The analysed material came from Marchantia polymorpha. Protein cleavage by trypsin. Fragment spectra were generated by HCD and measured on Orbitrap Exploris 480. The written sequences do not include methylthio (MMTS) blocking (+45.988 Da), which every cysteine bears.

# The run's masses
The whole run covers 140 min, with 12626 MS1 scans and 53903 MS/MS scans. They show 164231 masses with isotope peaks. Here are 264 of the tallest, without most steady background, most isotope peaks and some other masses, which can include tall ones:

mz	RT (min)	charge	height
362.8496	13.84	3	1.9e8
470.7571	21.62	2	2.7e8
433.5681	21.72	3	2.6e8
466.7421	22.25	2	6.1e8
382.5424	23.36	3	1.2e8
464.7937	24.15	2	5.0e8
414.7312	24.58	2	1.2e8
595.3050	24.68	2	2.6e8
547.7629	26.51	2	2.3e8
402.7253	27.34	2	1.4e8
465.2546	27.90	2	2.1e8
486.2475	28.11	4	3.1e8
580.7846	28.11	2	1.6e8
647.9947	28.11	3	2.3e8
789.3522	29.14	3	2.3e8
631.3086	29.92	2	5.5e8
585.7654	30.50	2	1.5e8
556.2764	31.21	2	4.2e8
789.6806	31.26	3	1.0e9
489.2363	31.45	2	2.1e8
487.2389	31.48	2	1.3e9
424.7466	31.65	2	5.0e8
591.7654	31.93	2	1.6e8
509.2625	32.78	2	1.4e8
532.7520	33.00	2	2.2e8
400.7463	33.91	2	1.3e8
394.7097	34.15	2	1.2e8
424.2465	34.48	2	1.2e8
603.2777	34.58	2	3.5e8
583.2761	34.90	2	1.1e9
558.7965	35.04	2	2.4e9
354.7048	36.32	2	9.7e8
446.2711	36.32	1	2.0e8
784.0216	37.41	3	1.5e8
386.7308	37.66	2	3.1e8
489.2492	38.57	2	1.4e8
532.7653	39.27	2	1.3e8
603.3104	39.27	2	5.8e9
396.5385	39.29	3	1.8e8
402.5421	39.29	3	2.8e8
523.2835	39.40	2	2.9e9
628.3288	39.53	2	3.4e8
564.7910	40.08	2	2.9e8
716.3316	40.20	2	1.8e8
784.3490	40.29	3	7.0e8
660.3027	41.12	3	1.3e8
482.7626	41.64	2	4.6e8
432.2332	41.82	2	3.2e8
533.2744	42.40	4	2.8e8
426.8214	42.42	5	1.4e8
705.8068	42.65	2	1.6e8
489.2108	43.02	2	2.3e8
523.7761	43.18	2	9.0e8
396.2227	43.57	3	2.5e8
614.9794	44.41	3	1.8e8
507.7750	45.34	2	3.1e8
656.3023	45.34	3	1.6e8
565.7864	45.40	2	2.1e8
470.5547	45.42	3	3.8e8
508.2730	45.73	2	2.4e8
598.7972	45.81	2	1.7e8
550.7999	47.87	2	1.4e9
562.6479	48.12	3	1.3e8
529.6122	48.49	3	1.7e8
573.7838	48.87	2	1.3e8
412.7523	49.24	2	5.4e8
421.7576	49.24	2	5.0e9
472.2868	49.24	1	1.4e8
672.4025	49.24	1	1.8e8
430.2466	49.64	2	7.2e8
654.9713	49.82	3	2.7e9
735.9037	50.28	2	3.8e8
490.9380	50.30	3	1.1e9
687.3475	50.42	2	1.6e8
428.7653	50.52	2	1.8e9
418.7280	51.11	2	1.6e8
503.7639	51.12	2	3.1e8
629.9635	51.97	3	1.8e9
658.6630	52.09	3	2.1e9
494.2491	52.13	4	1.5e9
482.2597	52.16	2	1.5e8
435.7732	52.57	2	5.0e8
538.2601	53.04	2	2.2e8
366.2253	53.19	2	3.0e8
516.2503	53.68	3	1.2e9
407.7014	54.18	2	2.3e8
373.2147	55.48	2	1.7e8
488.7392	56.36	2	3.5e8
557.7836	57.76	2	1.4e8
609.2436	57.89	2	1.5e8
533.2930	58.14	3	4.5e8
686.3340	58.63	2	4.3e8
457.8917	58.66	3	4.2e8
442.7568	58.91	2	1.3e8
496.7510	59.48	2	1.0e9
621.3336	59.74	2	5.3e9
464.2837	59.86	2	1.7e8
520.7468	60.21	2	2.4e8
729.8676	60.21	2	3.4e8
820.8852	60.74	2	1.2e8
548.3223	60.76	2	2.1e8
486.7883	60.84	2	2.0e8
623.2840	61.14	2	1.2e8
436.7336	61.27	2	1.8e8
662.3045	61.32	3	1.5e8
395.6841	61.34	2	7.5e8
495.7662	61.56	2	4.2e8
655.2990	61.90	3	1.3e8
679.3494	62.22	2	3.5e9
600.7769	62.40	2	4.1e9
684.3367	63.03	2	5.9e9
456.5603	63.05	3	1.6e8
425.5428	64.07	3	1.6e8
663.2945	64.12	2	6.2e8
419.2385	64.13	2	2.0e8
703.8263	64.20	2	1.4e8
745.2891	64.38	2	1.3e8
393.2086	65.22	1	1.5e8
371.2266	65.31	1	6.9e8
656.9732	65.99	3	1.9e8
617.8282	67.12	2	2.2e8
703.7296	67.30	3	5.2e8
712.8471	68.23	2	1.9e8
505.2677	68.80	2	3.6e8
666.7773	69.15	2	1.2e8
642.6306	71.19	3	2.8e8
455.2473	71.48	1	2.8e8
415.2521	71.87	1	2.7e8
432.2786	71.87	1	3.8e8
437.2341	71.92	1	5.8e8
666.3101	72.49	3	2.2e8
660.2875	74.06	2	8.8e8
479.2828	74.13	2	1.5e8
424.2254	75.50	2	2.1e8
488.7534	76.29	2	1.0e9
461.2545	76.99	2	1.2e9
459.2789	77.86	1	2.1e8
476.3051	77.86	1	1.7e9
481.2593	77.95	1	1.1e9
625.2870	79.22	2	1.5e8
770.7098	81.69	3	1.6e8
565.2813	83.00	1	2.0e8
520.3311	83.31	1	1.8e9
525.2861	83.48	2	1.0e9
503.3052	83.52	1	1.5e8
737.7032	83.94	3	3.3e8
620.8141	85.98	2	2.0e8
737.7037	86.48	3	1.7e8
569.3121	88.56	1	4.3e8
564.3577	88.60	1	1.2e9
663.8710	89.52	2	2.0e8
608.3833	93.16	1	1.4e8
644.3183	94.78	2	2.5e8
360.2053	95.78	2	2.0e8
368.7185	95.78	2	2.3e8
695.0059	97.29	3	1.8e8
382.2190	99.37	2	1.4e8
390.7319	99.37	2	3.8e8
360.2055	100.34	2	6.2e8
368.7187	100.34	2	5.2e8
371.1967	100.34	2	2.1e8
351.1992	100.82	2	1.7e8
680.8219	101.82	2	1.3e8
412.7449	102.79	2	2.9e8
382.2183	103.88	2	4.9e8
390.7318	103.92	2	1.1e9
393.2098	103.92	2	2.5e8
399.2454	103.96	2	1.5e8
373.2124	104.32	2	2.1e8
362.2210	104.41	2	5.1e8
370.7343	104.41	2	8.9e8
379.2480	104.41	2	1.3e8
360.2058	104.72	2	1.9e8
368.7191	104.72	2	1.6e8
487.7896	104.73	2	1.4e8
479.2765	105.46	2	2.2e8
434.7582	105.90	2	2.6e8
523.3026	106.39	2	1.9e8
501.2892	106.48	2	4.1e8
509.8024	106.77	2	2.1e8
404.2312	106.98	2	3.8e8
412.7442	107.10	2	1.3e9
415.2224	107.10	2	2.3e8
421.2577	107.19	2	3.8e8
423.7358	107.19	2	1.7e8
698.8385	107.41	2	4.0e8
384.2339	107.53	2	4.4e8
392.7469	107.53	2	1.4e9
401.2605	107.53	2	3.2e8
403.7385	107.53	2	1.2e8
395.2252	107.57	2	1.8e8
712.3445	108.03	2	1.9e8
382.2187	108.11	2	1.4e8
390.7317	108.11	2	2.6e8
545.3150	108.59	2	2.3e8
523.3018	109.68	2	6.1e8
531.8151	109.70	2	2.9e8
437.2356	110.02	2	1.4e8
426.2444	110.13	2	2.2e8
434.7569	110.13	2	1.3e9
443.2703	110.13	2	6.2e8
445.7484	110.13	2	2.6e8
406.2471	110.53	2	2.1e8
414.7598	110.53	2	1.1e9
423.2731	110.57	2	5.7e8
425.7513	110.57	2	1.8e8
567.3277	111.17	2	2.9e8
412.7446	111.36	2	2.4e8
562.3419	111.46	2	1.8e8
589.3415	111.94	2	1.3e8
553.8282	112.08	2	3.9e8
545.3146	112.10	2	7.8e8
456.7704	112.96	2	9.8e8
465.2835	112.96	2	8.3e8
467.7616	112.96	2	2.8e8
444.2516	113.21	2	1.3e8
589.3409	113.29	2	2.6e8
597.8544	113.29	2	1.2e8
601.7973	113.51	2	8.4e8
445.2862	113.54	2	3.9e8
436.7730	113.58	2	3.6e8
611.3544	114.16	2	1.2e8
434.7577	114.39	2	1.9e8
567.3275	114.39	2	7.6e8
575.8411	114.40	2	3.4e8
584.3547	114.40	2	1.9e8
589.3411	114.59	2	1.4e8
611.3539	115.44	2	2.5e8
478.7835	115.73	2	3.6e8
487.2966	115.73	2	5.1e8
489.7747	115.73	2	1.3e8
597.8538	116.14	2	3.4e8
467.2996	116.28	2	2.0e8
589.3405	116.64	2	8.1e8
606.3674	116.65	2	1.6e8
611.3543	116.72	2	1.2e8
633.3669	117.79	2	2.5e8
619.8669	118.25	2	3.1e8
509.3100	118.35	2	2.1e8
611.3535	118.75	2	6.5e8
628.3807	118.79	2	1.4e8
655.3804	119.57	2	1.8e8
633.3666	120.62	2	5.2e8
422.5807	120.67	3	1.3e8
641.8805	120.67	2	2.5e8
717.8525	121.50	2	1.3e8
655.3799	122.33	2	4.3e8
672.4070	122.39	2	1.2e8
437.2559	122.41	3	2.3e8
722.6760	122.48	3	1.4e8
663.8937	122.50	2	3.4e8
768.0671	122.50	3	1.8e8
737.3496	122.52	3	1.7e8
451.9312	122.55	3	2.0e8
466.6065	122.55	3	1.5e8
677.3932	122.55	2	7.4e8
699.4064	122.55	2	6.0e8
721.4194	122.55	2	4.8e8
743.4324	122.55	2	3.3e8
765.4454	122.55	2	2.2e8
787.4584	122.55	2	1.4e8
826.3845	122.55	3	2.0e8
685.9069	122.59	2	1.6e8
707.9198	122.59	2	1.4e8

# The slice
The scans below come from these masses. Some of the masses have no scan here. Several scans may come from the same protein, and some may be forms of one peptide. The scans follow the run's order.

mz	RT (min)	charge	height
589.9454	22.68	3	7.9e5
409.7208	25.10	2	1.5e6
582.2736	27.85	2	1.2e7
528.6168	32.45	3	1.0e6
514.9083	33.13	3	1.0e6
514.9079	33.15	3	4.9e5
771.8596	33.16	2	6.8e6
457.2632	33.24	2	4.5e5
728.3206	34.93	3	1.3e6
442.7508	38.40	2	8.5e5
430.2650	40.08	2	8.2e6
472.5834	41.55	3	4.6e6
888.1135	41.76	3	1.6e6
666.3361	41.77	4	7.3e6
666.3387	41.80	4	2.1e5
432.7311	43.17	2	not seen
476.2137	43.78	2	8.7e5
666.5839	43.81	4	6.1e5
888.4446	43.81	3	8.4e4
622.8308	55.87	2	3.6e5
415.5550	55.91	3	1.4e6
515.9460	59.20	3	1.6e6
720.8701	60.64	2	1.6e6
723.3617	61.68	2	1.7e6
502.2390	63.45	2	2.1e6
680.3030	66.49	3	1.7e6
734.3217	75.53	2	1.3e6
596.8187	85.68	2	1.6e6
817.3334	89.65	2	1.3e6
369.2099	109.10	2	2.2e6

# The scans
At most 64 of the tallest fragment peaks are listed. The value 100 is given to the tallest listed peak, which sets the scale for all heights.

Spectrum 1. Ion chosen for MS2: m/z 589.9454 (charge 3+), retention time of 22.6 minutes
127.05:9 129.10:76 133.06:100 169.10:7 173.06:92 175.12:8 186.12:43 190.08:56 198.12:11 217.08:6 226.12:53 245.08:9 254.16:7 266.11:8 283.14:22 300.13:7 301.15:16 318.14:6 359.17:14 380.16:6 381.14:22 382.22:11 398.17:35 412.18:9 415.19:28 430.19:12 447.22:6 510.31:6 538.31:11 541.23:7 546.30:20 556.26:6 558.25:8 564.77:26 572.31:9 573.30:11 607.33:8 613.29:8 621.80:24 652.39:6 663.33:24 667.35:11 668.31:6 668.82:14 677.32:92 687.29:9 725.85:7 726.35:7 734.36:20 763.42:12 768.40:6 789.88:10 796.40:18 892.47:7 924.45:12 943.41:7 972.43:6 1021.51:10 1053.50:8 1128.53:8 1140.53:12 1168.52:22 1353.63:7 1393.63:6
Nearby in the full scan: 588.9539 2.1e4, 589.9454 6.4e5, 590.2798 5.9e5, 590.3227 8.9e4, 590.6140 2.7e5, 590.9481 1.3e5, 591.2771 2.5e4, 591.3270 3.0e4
Assignments: 133.06 y1, 190.08 y2, 318.14 y3, 415.19 y4, 186.12 b2, 301.15 b3, 430.19 b4, 558.25 b5, 687.29 b6, 972.43 b9, 1128.53 b10, 564.77 b10^2+, 613.29 b11^2+, 1353.63 b12, 677.32 b12^2+, 725.85 b13^2+, 789.88 b14^2+, 173.06 y2-NH3, 300.13 y3-H2O, 398.17 y4-NH3, 169.10 b2-NH3, 283.14 b3-H2O, 412.18 b4-H2O, 541.23 b5-NH3, 668.31 b12-H2O^2+, 668.82 b12-NH3^2+, 198.12 internal PQ-CO, 217.08 internal DE-CO, 226.12 internal PQ, 245.08 internal DE, 254.16 internal RP, 382.22 internal RPQ, 726.35 b13^2+ M+1
ID: GKDEQEEGVRPQPQGN [0.99]

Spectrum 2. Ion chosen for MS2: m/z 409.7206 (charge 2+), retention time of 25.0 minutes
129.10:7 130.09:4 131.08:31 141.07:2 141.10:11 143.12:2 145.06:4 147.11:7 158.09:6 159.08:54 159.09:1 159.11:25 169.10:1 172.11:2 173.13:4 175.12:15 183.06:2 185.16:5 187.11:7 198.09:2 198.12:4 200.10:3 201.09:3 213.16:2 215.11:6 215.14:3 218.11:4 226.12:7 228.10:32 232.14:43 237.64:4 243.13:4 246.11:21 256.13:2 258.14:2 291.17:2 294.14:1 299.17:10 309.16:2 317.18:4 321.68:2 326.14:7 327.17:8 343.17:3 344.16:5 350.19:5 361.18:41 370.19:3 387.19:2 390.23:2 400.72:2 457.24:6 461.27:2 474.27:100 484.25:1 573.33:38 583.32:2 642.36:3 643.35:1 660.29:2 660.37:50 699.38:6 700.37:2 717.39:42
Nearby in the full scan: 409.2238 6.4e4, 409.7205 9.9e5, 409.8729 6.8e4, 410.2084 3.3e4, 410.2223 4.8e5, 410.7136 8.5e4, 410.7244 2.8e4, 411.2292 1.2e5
Assignments: 175.12 y1, 232.14 y2, 361.18 y3, 474.27 y4, 237.64 y4^2+, 573.33 y5, 660.37 y6, 717.39 y7, 159.08 b2, 246.11 b3, 158.09 y1-NH3, 215.11 y2-NH3, 343.17 y3-H2O, 344.16 y3-NH3, 457.24 y4-NH3, 642.36 y6-H2O, 321.68 y6-H2O^2+, 699.38 y7-H2O, 350.19 y7-H2O^2+, 141.07 b2-H2O, 228.10 b3-H2O, 327.17 b4-H2O, 131.08 a2, 218.11 a3, 400.72 precursor-H2O^2+, 145.06 internal GS, 159.11 internal SV-CO, 169.10 internal SV-H2O, 185.16 internal VI-CO, 187.11 internal SV, 213.16 internal VI, 215.14 internal IE-CO, 243.13 internal IE
ID: TGSVIEGR [0.99]

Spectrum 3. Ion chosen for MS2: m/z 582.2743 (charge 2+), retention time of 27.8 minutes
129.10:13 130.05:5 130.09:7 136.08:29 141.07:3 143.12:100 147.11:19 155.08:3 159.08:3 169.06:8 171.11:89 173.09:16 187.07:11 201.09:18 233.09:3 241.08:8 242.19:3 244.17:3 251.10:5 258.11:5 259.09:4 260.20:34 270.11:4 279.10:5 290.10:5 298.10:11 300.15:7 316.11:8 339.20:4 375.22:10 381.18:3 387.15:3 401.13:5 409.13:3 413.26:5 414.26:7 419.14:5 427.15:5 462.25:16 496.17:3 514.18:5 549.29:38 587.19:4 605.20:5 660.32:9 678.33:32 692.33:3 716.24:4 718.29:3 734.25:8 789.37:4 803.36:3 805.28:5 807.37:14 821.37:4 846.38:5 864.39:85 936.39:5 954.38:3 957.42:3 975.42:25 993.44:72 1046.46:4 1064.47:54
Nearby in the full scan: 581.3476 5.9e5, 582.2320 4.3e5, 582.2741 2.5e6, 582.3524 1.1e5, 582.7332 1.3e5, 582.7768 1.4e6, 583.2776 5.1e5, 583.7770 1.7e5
Assignments: 147.11 y1, 260.20 y2, 375.22 y3, 462.25 y4, 549.29 y5, 678.33 y6, 807.37 y7, 864.39 y8, 993.44 y9, 1064.47 y10, 171.11 b2, 300.15 b3, 129.10 y1-H2O, 130.09 y1-NH3, 242.19 y2-H2O, 660.32 y6-H2O, 789.37 y7-H2O, 846.38 y8-H2O, 975.42 y9-H2O, 1046.46 y10-H2O, 143.12 a2, 159.08 internal EG-CO, 169.06 internal EG-H2O, 173.09 internal AE-CO, 187.07 internal EG, 201.09 internal AE, 241.08 internal EE-H2O, 258.11 internal AEG, 259.09 internal EE, 290.10 internal SSD, 298.10 internal EGE-H2O, 316.11 internal EGE, 387.15 internal AEGE, 419.14 internal ESSD
ID: VAEGEESSDLK [0.99]

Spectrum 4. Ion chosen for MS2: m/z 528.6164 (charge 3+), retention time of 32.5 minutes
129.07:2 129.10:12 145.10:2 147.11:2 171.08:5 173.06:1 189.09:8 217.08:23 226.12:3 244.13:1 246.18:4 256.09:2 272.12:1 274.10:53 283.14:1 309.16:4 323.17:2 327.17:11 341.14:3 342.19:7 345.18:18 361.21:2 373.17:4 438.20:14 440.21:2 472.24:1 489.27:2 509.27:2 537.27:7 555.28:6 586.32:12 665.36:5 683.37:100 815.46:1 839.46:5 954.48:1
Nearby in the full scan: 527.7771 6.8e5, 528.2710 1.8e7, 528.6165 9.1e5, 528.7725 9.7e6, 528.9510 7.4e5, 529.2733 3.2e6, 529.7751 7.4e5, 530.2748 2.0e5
Assignments: 147.11 y1, 246.18 y2, 815.46 y8, 327.17 b4, 129.10 y1-H2O, 309.16 b4-H2O
ID: TPGAAASAAAGATDKPVK [0.60]
Likely co-fragmented peptide: TDGVPPQDVK (2+, m/z 528.27): 217.08 b2, 274.10 b3, 361.21 y3, 373.17 b4, 489.27 y4, 586.32 y5, 683.37 y6, 839.46 y8, 954.48 y9

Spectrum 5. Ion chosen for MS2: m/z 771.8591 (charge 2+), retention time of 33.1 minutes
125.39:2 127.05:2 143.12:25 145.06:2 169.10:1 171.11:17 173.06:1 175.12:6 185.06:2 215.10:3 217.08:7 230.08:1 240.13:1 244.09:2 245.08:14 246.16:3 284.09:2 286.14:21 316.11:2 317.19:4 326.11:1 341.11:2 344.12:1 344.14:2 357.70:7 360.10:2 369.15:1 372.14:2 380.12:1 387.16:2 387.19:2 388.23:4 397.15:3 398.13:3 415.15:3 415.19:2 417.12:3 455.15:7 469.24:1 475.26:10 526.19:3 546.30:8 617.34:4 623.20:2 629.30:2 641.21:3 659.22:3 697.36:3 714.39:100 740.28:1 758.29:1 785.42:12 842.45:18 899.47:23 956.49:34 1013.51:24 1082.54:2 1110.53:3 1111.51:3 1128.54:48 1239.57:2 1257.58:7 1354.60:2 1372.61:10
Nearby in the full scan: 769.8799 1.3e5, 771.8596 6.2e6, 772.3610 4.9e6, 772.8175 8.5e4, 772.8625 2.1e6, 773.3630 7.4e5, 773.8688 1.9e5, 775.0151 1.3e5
Assignments: 175.12 y1, 246.16 y2, 317.19 y3, 388.23 y4, 475.26 y5, 546.30 y6, 617.34 y7, 714.39 y8, 785.42 y9, 842.45 y10, 899.47 y11, 956.49 y12, 1013.51 y13, 1128.54 y14, 1257.58 y15, 629.30 y15^2+, 1372.61 y16, 171.11 b2, 286.14 b3, 758.29 b9, 697.36 y8-NH3, 1110.53 y14-H2O, 1111.51 y14-NH3, 1239.57 y15-H2O, 1354.60 y16-H2O, 740.28 b9-H2O, 143.12 a2, 145.06 internal N(deam)G-CO, 169.10 internal AP, 173.06 internal N(deam)G, 215.10 internal VD, 217.08 internal DE-CO, 230.08 internal N(deam)GG, 240.13 internal APA, 245.08 internal DE, 344.14 internal VDE, 360.10 internal DEN(deam), 417.12 internal DEN(deam)G, 469.24 internal PAASAA
ID: AVDEN(deam)GGGGAPAASAAAR [0.99]

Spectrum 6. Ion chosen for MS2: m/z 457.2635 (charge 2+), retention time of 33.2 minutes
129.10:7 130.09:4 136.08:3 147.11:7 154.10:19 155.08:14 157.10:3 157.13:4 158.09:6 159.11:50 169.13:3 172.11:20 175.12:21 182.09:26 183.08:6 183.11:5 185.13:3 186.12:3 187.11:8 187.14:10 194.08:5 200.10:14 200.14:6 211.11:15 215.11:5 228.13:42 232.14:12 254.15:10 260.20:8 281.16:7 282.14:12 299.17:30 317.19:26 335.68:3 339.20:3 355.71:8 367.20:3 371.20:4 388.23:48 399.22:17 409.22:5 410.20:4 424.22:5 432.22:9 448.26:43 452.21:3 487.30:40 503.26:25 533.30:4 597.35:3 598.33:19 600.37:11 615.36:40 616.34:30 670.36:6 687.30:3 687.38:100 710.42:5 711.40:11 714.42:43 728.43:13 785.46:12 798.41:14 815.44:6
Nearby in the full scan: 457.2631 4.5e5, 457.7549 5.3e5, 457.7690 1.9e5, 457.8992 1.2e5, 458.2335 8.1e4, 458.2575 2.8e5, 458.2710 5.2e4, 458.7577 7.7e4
Assignments: 175.12 y1, 232.14 y2, 388.23 y4, 487.30 y5, 615.36 y6, 714.42 y7, 785.46 y8, 200.10 b2, 299.17 b3, 158.09 y1-NH3, 215.11 y2-NH3, 598.33 y6-NH3, 182.09 b2-H2O, 183.08 b2-NH3, 281.16 b3-H2O, 282.14 b3-NH3, 409.22 b4-H2O, 410.20 b4-NH3, 172.11 a2, 448.26 precursor-H2O^2+, 129.10 internal VG-CO, 157.10 internal VG, 200.14 internal VQ-CO, 228.13 internal VQ
ID: QAVQVGVGR [0.99]

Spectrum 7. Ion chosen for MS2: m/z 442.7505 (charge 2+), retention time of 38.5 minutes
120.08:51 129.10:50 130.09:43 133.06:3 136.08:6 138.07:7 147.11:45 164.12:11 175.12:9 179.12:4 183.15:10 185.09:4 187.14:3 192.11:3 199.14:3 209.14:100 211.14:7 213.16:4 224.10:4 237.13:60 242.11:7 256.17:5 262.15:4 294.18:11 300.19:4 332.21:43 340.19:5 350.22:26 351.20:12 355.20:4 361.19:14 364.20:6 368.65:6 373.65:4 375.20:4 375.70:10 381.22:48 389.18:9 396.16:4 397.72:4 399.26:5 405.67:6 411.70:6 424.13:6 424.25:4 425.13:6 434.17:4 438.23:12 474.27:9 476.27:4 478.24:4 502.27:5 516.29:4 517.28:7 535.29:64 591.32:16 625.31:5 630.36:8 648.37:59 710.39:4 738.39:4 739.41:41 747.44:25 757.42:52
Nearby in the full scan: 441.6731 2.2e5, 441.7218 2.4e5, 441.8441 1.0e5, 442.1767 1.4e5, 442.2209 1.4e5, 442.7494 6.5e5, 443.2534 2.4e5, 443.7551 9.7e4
Assignments: 147.11 y1, 294.18 y2, 351.20 y3, 438.23 y4, 535.29 y5, 648.37 y6, 747.44 y7, 237.13 b2, 350.22 b3, 591.32 b6, 738.39 b7, 129.10 y1-H2O, 130.09 y1-NH3, 517.28 y5-H2O, 630.36 y6-H2O, 332.21 b3-H2O, 516.29 b5-H2O, 209.14 a2, 710.39 a7, 183.15 internal LP-CO, 185.09 internal PS, 211.14 internal LP, 213.16 internal VL, 224.10 internal PSG-H2O, 242.11 internal PSG, 355.20 internal LPSG, 389.18 internal PSGF, 120.08 imm. F
ID: HVLPSGFK [0.99]

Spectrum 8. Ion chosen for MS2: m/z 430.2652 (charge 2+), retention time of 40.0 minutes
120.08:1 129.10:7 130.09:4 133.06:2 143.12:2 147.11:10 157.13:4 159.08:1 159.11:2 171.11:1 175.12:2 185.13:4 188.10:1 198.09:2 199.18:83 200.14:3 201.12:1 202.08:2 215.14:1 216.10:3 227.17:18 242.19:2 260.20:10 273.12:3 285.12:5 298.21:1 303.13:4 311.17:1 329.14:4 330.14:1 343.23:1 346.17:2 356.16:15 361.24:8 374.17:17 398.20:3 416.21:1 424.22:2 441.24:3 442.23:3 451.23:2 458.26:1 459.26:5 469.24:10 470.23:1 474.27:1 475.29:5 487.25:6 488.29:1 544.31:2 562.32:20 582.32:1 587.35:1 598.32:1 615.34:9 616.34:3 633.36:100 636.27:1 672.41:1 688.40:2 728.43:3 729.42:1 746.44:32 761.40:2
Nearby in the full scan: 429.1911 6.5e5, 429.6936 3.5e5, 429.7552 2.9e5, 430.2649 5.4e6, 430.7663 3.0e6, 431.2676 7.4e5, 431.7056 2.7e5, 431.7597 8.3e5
Assignments: 147.11 y1, 260.20 y2, 361.24 y3, 475.29 y4, 562.32 y5, 633.36 y6, 746.44 y7, 227.17 b2, 298.21 b3, 129.10 y1-H2O, 130.09 y1-NH3, 242.19 y2-H2O, 343.23 y3-H2O, 458.26 y4-NH3, 544.31 y5-H2O, 615.34 y6-H2O, 728.43 y7-H2O, 729.42 y7-NH3, 582.32 b6-H2O, 199.18 a2, 157.13 internal LA-CO, 159.08 internal AS, 185.13 internal LA, 188.10 internal NT-CO, 198.09 internal NT-H2O, 202.08 internal SN, 215.14 internal TL, 216.10 internal NT, 273.12 internal ASN, 285.12 internal SNT-H2O, 303.13 internal SNT, 374.17 internal ASNT, 416.21 internal SNTL
ID: LLASNTLK [0.99]

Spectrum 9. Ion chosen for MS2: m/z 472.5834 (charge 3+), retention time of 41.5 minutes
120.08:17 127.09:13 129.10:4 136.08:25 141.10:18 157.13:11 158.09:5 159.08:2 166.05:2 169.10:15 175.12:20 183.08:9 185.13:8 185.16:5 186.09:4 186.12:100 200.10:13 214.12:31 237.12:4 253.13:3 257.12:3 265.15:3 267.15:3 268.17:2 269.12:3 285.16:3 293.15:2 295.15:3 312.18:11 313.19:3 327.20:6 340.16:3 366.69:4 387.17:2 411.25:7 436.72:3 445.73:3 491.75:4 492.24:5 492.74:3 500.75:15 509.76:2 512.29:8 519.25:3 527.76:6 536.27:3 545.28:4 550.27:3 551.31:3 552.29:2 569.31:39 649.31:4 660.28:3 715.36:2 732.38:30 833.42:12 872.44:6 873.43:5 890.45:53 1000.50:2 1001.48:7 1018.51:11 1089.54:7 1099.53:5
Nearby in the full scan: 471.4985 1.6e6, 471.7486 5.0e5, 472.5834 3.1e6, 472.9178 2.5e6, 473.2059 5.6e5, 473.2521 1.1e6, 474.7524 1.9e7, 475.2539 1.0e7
Assignments: 175.12 y1, 312.18 y2, 411.25 y3, 512.29 y4, 569.31 y5, 285.16 y5^2+, 732.38 y6, 366.69 y6^2+, 833.42 y7, 890.45 y8, 445.73 y8^2+, 1018.51 y9, 509.76 y9^2+, 1089.54 y10, 545.28 y10^2+, 214.12 b2, 327.20 b3, 158.09 y1-NH3, 295.15 y2-NH3, 551.31 y5-H2O, 552.29 y5-NH3, 715.36 y6-NH3, 872.44 y8-H2O, 436.72 y8-H2O^2+, 1000.50 y9-H2O, 1001.48 y9-NH3, 500.75 y9-H2O^2+, 536.27 y10-H2O^2+, 186.12 a2, 157.13 internal IA-CO, 159.08 internal GT, 185.13 internal IA, 186.09 internal QG, 200.10 internal AQ, 257.12 internal AQG, 313.19 internal IAQ, 136.08 imm. Y
ID: NVIAQGTYGTVHR [0.99]

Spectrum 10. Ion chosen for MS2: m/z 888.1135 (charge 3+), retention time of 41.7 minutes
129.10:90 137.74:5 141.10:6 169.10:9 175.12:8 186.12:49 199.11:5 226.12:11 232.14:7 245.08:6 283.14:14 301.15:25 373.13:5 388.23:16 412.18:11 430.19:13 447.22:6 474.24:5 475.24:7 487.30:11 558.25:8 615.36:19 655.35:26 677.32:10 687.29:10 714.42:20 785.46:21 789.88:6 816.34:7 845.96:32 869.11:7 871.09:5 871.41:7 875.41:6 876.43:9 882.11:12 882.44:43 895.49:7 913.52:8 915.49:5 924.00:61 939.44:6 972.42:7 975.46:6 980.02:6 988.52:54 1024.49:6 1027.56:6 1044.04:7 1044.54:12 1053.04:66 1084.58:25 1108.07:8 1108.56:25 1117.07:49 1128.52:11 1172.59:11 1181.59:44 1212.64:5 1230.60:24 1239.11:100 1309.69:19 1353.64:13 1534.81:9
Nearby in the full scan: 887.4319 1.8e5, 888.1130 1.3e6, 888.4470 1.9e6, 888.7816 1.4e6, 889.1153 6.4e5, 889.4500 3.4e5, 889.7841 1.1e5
Compared with scan 1, the neutral mass is about 894.50 Da heavier. Recurring here: scan 1's b4, b5, b6, b9, b10, b12, b12^2+ and b14^2+. Moved by the same mass: that scan's y1 to 1027.56 (y10 here), y2 to 1084.58 (y11 here), y3 to 1212.64 (y12 here), y4 to 1309.69 (y13 here).
Assignments: 175.12 y1, 232.14 y2, 388.23 y4, 487.30 y5, 615.36 y6, 714.42 y7, 785.46 y8, 913.52 y9, 1027.56 y10, 1084.58 y11, 1212.64 y12, 1309.69 y13, 655.35 y13^2+, 1534.81 y15, 845.96 y16^2+, 895.49 y17^2+, 924.00 y18^2+, 988.52 y19^2+, 1053.04 y20^2+, 1117.07 y21^2+, 1181.59 y22^2+, 1239.11 y23^2+, 869.11 y24^3+, 186.12 b2, 301.15 b3, 430.19 b4, 558.25 b5, 687.29 b6, 816.34 b7, 972.42 b9, 1128.52 b10, 1353.64 b12, 677.32 b12^2+, 789.88 b14^2+, 875.41 b16^2+, 939.44 b17^2+, 1024.49 b19^2+, 915.49 y18-NH3^2+, 980.02 y19-NH3^2+, 1044.04 y20-H2O^2+, 1044.54 y20-NH3^2+, 1108.07 y21-H2O^2+, 1108.56 y21-NH3^2+, 1172.59 y22-H2O^2+, 1230.60 y23-NH3^2+, 169.10 b2-NH3, 283.14 b3-H2O, 412.18 b4-H2O, 882.11 precursor-H2O^3+, 882.44 precursor-NH3^3+, 226.12 internal PQ, 245.08 internal DE, 373.13 internal DEQ
ID: GKDEQEEGVRPQPQGNQAVQVGVGR [0.99]

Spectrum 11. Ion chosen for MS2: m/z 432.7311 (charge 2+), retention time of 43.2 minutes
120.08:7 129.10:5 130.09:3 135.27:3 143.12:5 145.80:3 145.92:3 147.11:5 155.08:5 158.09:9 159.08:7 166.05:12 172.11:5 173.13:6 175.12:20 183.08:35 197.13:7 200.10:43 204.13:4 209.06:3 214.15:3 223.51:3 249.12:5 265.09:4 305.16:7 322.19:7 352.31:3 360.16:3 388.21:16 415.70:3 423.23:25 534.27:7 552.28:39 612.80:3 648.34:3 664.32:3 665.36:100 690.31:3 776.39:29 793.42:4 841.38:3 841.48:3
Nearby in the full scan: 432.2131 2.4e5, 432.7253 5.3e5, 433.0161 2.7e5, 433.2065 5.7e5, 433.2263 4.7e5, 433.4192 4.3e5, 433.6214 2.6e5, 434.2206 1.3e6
Assignments: 175.12 y1, 322.19 y2, 423.23 y3, 552.28 y4, 665.36 y5, 793.42 y6, 200.10 b2, 158.09 y1-NH3, 305.16 y2-NH3, 534.27 y4-H2O, 648.34 y5-NH3, 776.39 y6-NH3, 388.21 y6-H2O^2+, 183.08 b2-NH3, 172.11 a2, 249.12 internal TF, 120.08 imm. F
ID: AQIETFR [0.98]

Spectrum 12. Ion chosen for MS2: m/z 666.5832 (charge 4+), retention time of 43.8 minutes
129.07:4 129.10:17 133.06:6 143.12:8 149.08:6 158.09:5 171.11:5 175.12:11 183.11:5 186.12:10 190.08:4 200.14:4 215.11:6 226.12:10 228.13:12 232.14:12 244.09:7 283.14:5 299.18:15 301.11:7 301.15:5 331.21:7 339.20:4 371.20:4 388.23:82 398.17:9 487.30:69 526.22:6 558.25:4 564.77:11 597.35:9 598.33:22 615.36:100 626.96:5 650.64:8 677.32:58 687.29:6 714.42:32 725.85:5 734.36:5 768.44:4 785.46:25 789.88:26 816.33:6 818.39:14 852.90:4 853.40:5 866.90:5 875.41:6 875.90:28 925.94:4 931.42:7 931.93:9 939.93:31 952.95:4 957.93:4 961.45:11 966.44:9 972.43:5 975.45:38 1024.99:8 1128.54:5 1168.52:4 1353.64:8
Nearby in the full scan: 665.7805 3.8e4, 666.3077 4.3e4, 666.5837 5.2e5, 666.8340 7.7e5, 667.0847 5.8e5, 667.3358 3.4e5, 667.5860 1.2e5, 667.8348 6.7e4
Compared with scan 10, the neutral mass is about 0.99 Da heavier. Recurring here: scan 10's b14^2+, y1, y2, y4, y5, y6, y7 and y8. Moved by the same mass, divided by the ion's charge: that scan's b16^2+ to 875.90, b17^2+ to 939.93, b19^2+ to 1024.99.
Assignments: 175.12 y1, 232.14 y2, 331.21 y3, 388.23 y4, 487.30 y5, 615.36 y6, 714.42 y7, 785.46 y8, 186.12 b2, 301.15 b3, 558.25 b5, 687.29 b6, 816.33 b7, 972.43 b9, 1128.54 b10, 564.77 b10^2+, 1353.64 b12, 677.32 b12^2+, 725.85 b13^2+, 789.88 b14^2+, 818.39 b15^2+, 875.90 b16^2+, 939.93 b17^2+, 626.96 b17^3+, 975.45 b18^2+, 650.64 b18^3+, 1024.99 b19^2+, 158.09 y1-NH3, 215.11 y2-NH3, 371.20 y4-NH3, 598.33 y6-NH3, 768.44 y8-NH3, 283.14 b3-H2O, 866.90 b16-H2O^2+, 931.42 b17-NH3^2+, 966.44 b18-H2O^2+, 143.12 internal AV-CO, 171.11 internal AV, 200.14 internal VQ-CO, 226.12 internal PQ, 228.13 internal VQ, 244.09 internal N(deam)Q, 301.11 internal QGN(deam), 398.17 internal PQGN(deam), 526.22 internal PQGN(deam)Q, 931.93 b17-NH3^2+ M+1
ID: GKDEQEEGVRPQPQGN(deam)QAVQVGVGR [0.90] / GKDEQEEGVRPQPQGNQ(deam)AVQVGVGR [0.05]

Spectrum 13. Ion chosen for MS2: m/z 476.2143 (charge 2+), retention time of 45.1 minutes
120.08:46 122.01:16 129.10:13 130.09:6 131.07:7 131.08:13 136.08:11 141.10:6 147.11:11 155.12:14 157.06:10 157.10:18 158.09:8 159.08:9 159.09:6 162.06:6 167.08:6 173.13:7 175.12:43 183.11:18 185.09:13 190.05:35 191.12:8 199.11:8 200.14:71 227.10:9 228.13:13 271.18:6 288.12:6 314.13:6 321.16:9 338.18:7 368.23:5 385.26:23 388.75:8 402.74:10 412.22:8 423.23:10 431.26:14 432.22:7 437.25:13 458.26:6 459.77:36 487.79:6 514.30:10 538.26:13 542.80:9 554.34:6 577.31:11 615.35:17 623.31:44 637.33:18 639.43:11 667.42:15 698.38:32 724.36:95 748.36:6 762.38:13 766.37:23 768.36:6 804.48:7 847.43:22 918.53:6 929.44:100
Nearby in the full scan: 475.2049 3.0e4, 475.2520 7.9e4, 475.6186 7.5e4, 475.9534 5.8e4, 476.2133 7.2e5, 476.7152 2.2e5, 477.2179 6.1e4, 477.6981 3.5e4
Assignments: 175.12 y1, 385.26 y3, 514.30 y4, 615.35 y5, 762.38 y6, 190.05 b1, 158.09 y1-NH3, 271.18 y2-NH3, 368.23 y3-NH3, 698.38 y6-CH4SO, 162.06 a1
ID: (ac)-M(ox)M(ox)TEPLR [0.80]

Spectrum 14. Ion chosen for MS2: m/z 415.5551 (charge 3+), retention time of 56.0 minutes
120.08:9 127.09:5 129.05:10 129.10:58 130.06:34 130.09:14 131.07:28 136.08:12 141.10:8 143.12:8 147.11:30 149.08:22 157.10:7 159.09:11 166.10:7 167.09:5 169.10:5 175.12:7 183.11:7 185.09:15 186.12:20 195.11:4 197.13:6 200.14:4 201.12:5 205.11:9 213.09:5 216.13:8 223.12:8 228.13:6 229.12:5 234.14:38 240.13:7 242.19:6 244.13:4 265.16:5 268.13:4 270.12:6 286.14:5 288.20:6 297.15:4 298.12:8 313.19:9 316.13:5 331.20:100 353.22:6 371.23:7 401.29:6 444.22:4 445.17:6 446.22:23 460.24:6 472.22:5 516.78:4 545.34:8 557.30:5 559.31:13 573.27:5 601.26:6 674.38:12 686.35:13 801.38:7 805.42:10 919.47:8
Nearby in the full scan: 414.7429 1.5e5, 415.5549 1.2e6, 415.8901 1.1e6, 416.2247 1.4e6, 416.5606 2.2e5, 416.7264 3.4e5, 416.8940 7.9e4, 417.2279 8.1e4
Assignments: 147.11 y1, 234.14 y2, 331.20 y3, 166.10 y3^2+, 446.22 y4, 559.31 y5, 242.19 b2, 371.23 b3, 557.30 b4, 686.35 b5, 129.10 y1-H2O, 130.09 y1-NH3, 216.13 y2-H2O, 313.19 y3-H2O, 157.10 y3-H2O^2+, 353.22 b3-H2O, 444.22 internal KEW, 445.17 internal EWE, 573.27 internal KEWE, 159.09 imm. W
ID: LKEWEIDPSK [0.99]

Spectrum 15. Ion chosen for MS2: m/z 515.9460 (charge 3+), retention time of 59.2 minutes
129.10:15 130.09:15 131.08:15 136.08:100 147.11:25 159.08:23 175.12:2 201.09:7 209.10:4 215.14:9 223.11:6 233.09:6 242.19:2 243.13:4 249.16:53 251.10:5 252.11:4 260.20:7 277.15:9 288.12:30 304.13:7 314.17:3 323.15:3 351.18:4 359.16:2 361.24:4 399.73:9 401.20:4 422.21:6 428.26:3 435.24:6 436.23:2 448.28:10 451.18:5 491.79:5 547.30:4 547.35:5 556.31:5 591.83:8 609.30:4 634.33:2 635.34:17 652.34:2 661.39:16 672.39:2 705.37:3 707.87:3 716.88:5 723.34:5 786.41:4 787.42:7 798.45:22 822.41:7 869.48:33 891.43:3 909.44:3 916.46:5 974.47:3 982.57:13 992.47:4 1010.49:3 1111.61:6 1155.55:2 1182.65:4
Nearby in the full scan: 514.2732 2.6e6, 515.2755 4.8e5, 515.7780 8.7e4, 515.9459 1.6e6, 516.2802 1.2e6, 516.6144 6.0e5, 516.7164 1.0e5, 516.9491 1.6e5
Assignments: 147.11 y1, 260.20 y2, 361.24 y3, 448.28 y4, 547.35 y5, 661.39 y6, 798.45 y7, 399.73 y7^2+, 869.48 y8, 435.24 y8^2+, 982.57 y9, 491.79 y9^2+, 1111.61 y10, 556.31 y10^2+, 1182.65 y11, 591.83 y11^2+, 635.34 y12^2+, 716.88 y13^2+, 277.15 b2, 129.10 y1-H2O, 130.09 y1-NH3, 242.19 y2-H2O, 547.30 y10-H2O^2+, 707.87 y13-H2O^2+, 249.16 a2, 131.08 internal SA-CO, 159.08 internal SA, 201.09 internal AE, 209.10 internal AH, 215.14 internal TL, 223.11 internal YS-CO, 233.09 internal YS-H2O, 243.13 internal EI, 251.10 internal YS, 252.11 internal HN, 288.12 internal SAE, 314.17 internal AEI, 323.15 internal AHN, 351.18 internal HNV, 401.20 internal SAEI, 422.21 internal AHNV, 436.23 internal IAHN, 451.18 internal YSAE, 136.08 imm. Y
ID: IYSAEIAHNVSTLK [0.99]

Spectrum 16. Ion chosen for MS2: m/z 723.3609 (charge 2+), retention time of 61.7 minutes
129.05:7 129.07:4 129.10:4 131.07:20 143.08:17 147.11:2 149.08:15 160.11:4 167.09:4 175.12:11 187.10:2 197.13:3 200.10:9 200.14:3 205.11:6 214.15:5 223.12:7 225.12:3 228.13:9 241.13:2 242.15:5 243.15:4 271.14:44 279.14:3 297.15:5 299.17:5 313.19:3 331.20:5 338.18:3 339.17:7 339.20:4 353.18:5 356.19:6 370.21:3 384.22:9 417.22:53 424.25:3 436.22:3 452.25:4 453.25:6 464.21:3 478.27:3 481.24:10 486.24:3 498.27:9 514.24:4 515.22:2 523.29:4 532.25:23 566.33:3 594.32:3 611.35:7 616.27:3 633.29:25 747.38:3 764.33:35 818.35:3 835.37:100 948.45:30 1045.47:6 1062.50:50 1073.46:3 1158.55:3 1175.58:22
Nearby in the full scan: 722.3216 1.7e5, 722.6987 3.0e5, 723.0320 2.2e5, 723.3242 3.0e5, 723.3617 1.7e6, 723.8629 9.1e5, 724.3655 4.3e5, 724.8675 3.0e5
Assignments: 175.12 y1, 417.22 y4, 532.25 y5, 633.29 y6, 764.33 y7, 835.37 y8, 948.45 y9, 1062.50 y10, 1175.58 y11, 143.08 b2, 271.14 b3, 384.22 b4, 498.27 b5, 611.35 b6, 515.22 y5-NH3, 616.27 y6-NH3, 818.35 y8-NH3, 1045.47 y10-NH3, 1158.55 y11-NH3, 481.24 b5-NH3, 594.32 b6-NH3, 243.15 a3, 200.10 internal AQ, 200.14 internal LN-CO, 214.15 internal QL-CO, 228.13 internal LN, 242.15 internal QL, 299.17 internal NIA, 313.19 internal AQL, 356.19 internal QLN
ID: AAQLNIAMTN(deam)GNAR [0.99]

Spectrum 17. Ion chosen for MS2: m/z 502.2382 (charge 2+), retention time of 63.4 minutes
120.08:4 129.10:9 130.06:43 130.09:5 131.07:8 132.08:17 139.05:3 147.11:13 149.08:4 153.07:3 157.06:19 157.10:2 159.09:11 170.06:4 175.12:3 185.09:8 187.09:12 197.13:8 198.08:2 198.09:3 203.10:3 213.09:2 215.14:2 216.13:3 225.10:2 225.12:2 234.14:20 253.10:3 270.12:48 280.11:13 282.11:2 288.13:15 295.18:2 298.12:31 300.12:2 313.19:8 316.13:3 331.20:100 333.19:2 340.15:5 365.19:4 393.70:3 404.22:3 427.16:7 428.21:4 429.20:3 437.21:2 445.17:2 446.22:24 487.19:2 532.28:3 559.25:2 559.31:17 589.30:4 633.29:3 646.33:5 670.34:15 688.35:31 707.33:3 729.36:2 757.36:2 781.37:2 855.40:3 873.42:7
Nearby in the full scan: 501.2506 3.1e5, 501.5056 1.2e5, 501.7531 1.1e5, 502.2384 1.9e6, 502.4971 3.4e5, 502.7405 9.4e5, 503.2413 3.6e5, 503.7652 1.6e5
Against scan 14, this peptide measures about 241.18 Da lighter. Recurring here: scan 14's y1, y2, y3, y4 and y5. Moved by the same mass: that scan's b4 to 316.13 (b2 here), b5 to 445.17 (b3 here).
Assignments: 147.11 y1, 234.14 y2, 331.20 y3, 446.22 y4, 559.31 y5, 688.35 y6, 316.13 b2, 445.17 b3, 129.10 y1-H2O, 130.09 y1-NH3, 216.13 y2-H2O, 313.19 y3-H2O, 428.21 y4-H2O, 429.20 y4-NH3, 670.34 y6-H2O, 298.12 b2-H2O, 427.16 b3-H2O, 288.13 a2, 157.10 internal PS-CO, 185.09 internal PS, 213.09 internal DP, 282.11 internal DPS-H2O, 300.12 internal DPS, 159.09 imm. W
ID: EWEIDPSK [0.99]

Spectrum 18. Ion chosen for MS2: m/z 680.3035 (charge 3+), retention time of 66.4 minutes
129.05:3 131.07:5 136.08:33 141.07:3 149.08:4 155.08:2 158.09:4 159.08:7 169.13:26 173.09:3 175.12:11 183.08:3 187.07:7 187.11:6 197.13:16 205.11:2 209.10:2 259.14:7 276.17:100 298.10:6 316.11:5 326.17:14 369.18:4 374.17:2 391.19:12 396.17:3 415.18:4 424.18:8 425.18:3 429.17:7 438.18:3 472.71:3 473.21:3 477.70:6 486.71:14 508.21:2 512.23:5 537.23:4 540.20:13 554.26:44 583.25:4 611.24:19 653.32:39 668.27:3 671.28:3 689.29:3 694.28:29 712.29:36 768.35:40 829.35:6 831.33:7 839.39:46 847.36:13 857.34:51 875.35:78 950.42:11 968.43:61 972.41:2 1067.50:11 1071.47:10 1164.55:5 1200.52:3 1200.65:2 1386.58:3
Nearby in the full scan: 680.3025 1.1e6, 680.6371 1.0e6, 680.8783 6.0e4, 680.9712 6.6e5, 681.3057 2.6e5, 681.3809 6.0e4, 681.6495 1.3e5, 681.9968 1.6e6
Assignments: 175.12 y1, 276.17 y2, 391.19 y3, 554.26 y4, 653.32 y5, 768.35 y6, 839.39 y7, 968.43 y8, 1067.50 y9, 1164.55 y10, 187.07 b2, 540.20 b5, 611.24 b6, 712.29 b7, 875.35 b8, 438.18 b8^2+, 972.41 b9, 486.71 b9^2+, 1071.47 b10, 1200.52 b11, 1386.58 b13, 158.09 y1-NH3, 259.14 y2-NH3, 374.17 y3-NH3, 537.23 y4-NH3, 950.42 y8-H2O, 694.28 b7-H2O, 857.34 b8-H2O, 429.17 b8-H2O^2+, 477.70 b9-H2O^2+, 159.08 a2, 583.25 a6, 847.36 a8, 155.08 internal AT-H2O, 169.13 internal PV-CO, 173.09 internal AT, 197.13 internal PV, 209.10 internal HA, 298.10 internal EAD-H2O, 316.11 internal EAD, 326.17 internal PVE, 415.18 internal VEAD, 425.18 internal ASEH, 473.21 internal HATY, 512.23 internal PVEAD, 136.08 imm. Y
ID: DASEHATYPVEADVYDTR [0.98]

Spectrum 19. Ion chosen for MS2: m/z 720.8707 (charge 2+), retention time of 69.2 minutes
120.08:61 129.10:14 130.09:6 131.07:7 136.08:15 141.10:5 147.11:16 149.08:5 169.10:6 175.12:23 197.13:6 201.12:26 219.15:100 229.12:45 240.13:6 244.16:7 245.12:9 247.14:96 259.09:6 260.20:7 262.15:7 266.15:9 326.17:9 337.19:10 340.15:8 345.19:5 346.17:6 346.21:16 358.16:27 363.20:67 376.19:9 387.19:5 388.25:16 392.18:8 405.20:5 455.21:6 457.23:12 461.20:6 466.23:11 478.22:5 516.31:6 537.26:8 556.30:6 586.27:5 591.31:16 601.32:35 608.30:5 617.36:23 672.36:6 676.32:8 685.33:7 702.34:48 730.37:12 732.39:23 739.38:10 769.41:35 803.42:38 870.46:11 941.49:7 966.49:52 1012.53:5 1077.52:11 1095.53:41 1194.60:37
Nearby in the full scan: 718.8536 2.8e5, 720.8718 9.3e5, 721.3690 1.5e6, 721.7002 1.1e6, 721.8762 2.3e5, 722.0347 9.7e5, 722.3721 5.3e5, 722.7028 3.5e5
Assignments: 147.11 y1, 260.20 y2, 388.25 y4, 516.31 y5, 617.36 y6, 732.39 y7, 803.42 y8, 966.49 y9, 1095.53 y10, 1194.60 y11, 247.14 b2, 346.21 b3, 129.10 y1-H2O, 130.09 y1-NH3, 1077.52 y10-H2O, 219.15 a2, 376.19 internal FVE, 392.18 internal VEY, 120.08 imm. F, 136.08 imm. Y
ID: VFVEYADTQGAIK [0.99]
Likely co-fragmented peptide: VEEVVEPPAAEAATPAPVEEK (3+, m/z 721.37): 229.12 b2, 358.16 b3, 405.20 y3, 457.23 b4, 556.30 b5, 601.32 y5, 672.36 y6, 685.33 b6, 769.41 y7, 870.46 y8, 941.49 y9, 1012.53 y10

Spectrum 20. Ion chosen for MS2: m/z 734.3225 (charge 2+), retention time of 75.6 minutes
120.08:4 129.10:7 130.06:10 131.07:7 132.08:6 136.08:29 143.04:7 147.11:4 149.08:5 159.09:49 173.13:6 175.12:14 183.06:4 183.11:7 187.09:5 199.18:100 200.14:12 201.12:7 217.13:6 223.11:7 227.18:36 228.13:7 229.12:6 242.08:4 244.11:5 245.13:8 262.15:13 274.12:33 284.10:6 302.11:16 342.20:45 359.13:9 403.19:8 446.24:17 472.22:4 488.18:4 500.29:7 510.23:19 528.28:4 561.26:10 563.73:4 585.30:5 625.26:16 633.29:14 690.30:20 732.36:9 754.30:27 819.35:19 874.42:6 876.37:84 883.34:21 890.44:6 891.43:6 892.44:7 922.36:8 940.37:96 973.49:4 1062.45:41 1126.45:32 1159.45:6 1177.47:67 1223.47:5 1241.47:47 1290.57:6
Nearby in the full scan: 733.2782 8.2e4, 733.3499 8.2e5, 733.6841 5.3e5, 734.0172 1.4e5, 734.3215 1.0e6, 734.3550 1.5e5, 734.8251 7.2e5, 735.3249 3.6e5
Assignments: 175.12 y1, 262.15 y2, 510.23 y4, 625.26 y5, 754.30 y6, 883.34 y7, 940.37 y8, 1126.45 y9, 563.73 y9^2+, 1241.47 y10, 227.18 b2, 342.20 b3, 528.28 b4, 585.30 b5, 245.13 y2-NH3, 446.24 y4-CH4SO, 561.26 y5-CH4SO, 690.30 y6-CH4SO, 819.35 y7-CH4SO, 876.37 y8-CH4SO, 922.36 y8-H2O, 1062.45 y9-CH4SO, 1177.47 y10-CH4SO, 1223.47 y10-H2O, 1290.57 y11-CH4SO, 199.18 a2, 500.29 a4, 201.12 internal LD-CO, 229.12 internal LD, 244.11 internal WG, 274.12 internal DW-CO, 302.11 internal DW, 359.13 internal DWG, 472.22 internal LDWG, 488.18 internal DWGE, 159.09 imm. W
ID: LLDWGEEDTM(ox)SR [0.99]

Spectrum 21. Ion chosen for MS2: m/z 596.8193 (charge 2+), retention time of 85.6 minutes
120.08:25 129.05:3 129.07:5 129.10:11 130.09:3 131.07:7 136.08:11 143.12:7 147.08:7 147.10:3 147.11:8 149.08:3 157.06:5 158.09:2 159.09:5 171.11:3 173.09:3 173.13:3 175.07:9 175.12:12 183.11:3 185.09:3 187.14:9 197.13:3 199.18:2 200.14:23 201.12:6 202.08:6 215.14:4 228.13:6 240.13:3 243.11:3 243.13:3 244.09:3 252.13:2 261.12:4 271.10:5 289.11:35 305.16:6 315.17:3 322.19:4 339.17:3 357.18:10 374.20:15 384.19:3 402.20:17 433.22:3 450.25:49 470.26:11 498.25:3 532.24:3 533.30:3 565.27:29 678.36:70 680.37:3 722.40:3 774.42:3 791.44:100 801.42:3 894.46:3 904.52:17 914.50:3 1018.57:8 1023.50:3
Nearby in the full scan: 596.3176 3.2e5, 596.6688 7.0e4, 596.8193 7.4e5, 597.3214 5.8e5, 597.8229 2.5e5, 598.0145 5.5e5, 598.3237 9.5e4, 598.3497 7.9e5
Assignments: 175.12 y1, 322.19 y2, 450.25 y4, 565.27 y5, 678.36 y6, 791.44 y7, 904.52 y8, 1018.57 y9, 175.07 b2, 289.11 b3, 402.20 b4, 158.09 y1-NH3, 305.16 y2-NH3, 433.22 y4-NH3, 774.42 y7-NH3, 157.06 b2-H2O, 271.10 b3-H2O, 384.19 b4-H2O, 498.25 b5-NH3, 147.08 a2, 261.12 a3, 374.20 a4, 129.07 internal GA, 200.14 internal NI-CO, 202.08 internal SN, 228.13 internal NI, 244.09 internal DGA, 315.17 internal SNI, 357.18 internal LDGA, 120.08 imm. F
ID: SSNILLDGAFR [0.99]

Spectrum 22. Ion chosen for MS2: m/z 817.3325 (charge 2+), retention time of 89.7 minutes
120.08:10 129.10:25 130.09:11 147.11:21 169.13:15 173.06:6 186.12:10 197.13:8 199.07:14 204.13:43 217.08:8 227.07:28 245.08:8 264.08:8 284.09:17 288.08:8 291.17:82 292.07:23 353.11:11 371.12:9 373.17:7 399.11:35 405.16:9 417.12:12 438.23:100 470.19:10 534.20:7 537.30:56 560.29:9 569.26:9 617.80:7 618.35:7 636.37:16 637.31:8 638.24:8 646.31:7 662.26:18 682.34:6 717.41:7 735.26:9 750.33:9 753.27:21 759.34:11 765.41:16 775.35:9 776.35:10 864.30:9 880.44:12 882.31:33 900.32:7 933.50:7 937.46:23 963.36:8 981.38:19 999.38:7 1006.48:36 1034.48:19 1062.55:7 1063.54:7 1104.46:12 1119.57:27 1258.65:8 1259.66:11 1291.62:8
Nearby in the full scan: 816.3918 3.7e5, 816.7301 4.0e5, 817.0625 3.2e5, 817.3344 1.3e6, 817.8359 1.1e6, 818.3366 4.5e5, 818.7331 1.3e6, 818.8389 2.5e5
Assignments: none made
ID: none found

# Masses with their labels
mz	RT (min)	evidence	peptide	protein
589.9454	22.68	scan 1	GKDEQEEGVRPQPQGN	non-specific serine/threonine protein kinase (A0A2R6XIQ9)
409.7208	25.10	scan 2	TGSVIEGR	Protein SCAI (A0A176WGX8)
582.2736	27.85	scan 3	VAEGEESSDLK	non-specific serine/threonine protein kinase (A0A2R6XIQ9)
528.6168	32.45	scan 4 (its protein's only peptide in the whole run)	TPGAAASAAAGATDKPVK (uncertain)	tRNA-binding domain-containing protein (A0A176W0T3), if the peptide is right (rests on one peptide)
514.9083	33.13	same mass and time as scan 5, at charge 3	AVDEN(deam)GGGGAPAASAAAR	non-specific serine/threonine protein kinase (A0A2R6XIQ9)
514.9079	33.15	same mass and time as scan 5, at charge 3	AVDEN(deam)GGGGAPAASAAAR	non-specific serine/threonine protein kinase (A0A2R6XIQ9)
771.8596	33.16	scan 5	AVDEN(deam)GGGGAPAASAAAR	non-specific serine/threonine protein kinase (A0A2R6XIQ9)
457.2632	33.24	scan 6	QAVQVGVGR	non-specific serine/threonine protein kinase (A0A2R6XIQ9)
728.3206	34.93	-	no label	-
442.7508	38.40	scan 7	HVLPSGFK	Ribosomal protein L32e (A0A176WNJ9)
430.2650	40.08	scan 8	LLASNTLK	Diacylglycerol kinase (A0A2R6XAS8)
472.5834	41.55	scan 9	NVIAQGTYGTVHR	non-specific serine/threonine protein kinase (A0A2R6XIQ9)
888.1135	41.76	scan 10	GKDEQEEGVRPQPQGNQAVQVGVGR	non-specific serine/threonine protein kinase (A0A2R6XIQ9)
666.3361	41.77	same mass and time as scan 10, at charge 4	GKDEQEEGVRPQPQGNQAVQVGVGR	non-specific serine/threonine protein kinase (A0A2R6XIQ9)
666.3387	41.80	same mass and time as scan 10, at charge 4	GKDEQEEGVRPQPQGNQAVQVGVGR	non-specific serine/threonine protein kinase (A0A2R6XIQ9)
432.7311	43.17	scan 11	AQIETFR	non-specific serine/threonine protein kinase (A0A2R6XIQ9)
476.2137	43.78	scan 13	(ac)-M(ox)M(ox)TEPLR (uncertain)	Diacylglycerol kinase (A0A2R6XAS8), if the peptide is right
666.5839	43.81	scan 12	GKDEQEEGVRPQPQGN(deam)QAVQVGVGR (site uncertain)	non-specific serine/threonine protein kinase (A0A2R6XIQ9)
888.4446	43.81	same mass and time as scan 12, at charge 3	GKDEQEEGVRPQPQGN(deam)QAVQVGVGR (site uncertain)	non-specific serine/threonine protein kinase (A0A2R6XIQ9)
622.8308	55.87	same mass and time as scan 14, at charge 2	LKEWEIDPSK	non-specific serine/threonine protein kinase (A0A2R6XIQ9)
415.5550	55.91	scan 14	LKEWEIDPSK	non-specific serine/threonine protein kinase (A0A2R6XIQ9)
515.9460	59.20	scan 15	IYSAEIAHNVSTLK	Ribosomal protein L32e (A0A176WNJ9)
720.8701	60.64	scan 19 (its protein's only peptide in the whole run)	VFVEYADTQGAIK	Splicing factor U2af large subunit (A0A176VES7) (rests on one peptide)
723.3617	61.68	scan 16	AAQLNIAMTN(deam)GNAR	Ribosomal protein L32e (A0A176WNJ9)
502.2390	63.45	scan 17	EWEIDPSK	non-specific serine/threonine protein kinase (A0A2R6XIQ9)
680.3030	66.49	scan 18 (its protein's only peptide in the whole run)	DASEHATYPVEADVYDTR	Uncharacterized protein (A0A176VTD6) (rests on one peptide)
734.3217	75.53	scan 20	LLDWGEEDTM(ox)SR	non-specific serine/threonine protein kinase (A0A2R6XIQ9)
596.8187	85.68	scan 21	SSNILLDGAFR	Uncharacterized protein (A0A176WC36)
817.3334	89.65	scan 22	no label	-
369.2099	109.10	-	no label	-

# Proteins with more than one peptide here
- Scans 1, 3, 5, 6, 9, 10, 11, 12, 14, 17 and 20: 10 peptides of non-specific serine/threonine protein kinase (MARPO_0013s0197, A0A2R6XIQ9). These scans cover residues 2-37, 51-68, 135-144, 149-161 and 173-191 of its 453 residues.
- Scans 7, 15 and 16: 3 peptides of Ribosomal protein L32e (AXG93_4875s1540, A0A176WNJ9). These scans cover residues 66-73, 92-105 and 113-126 of its 133 residues.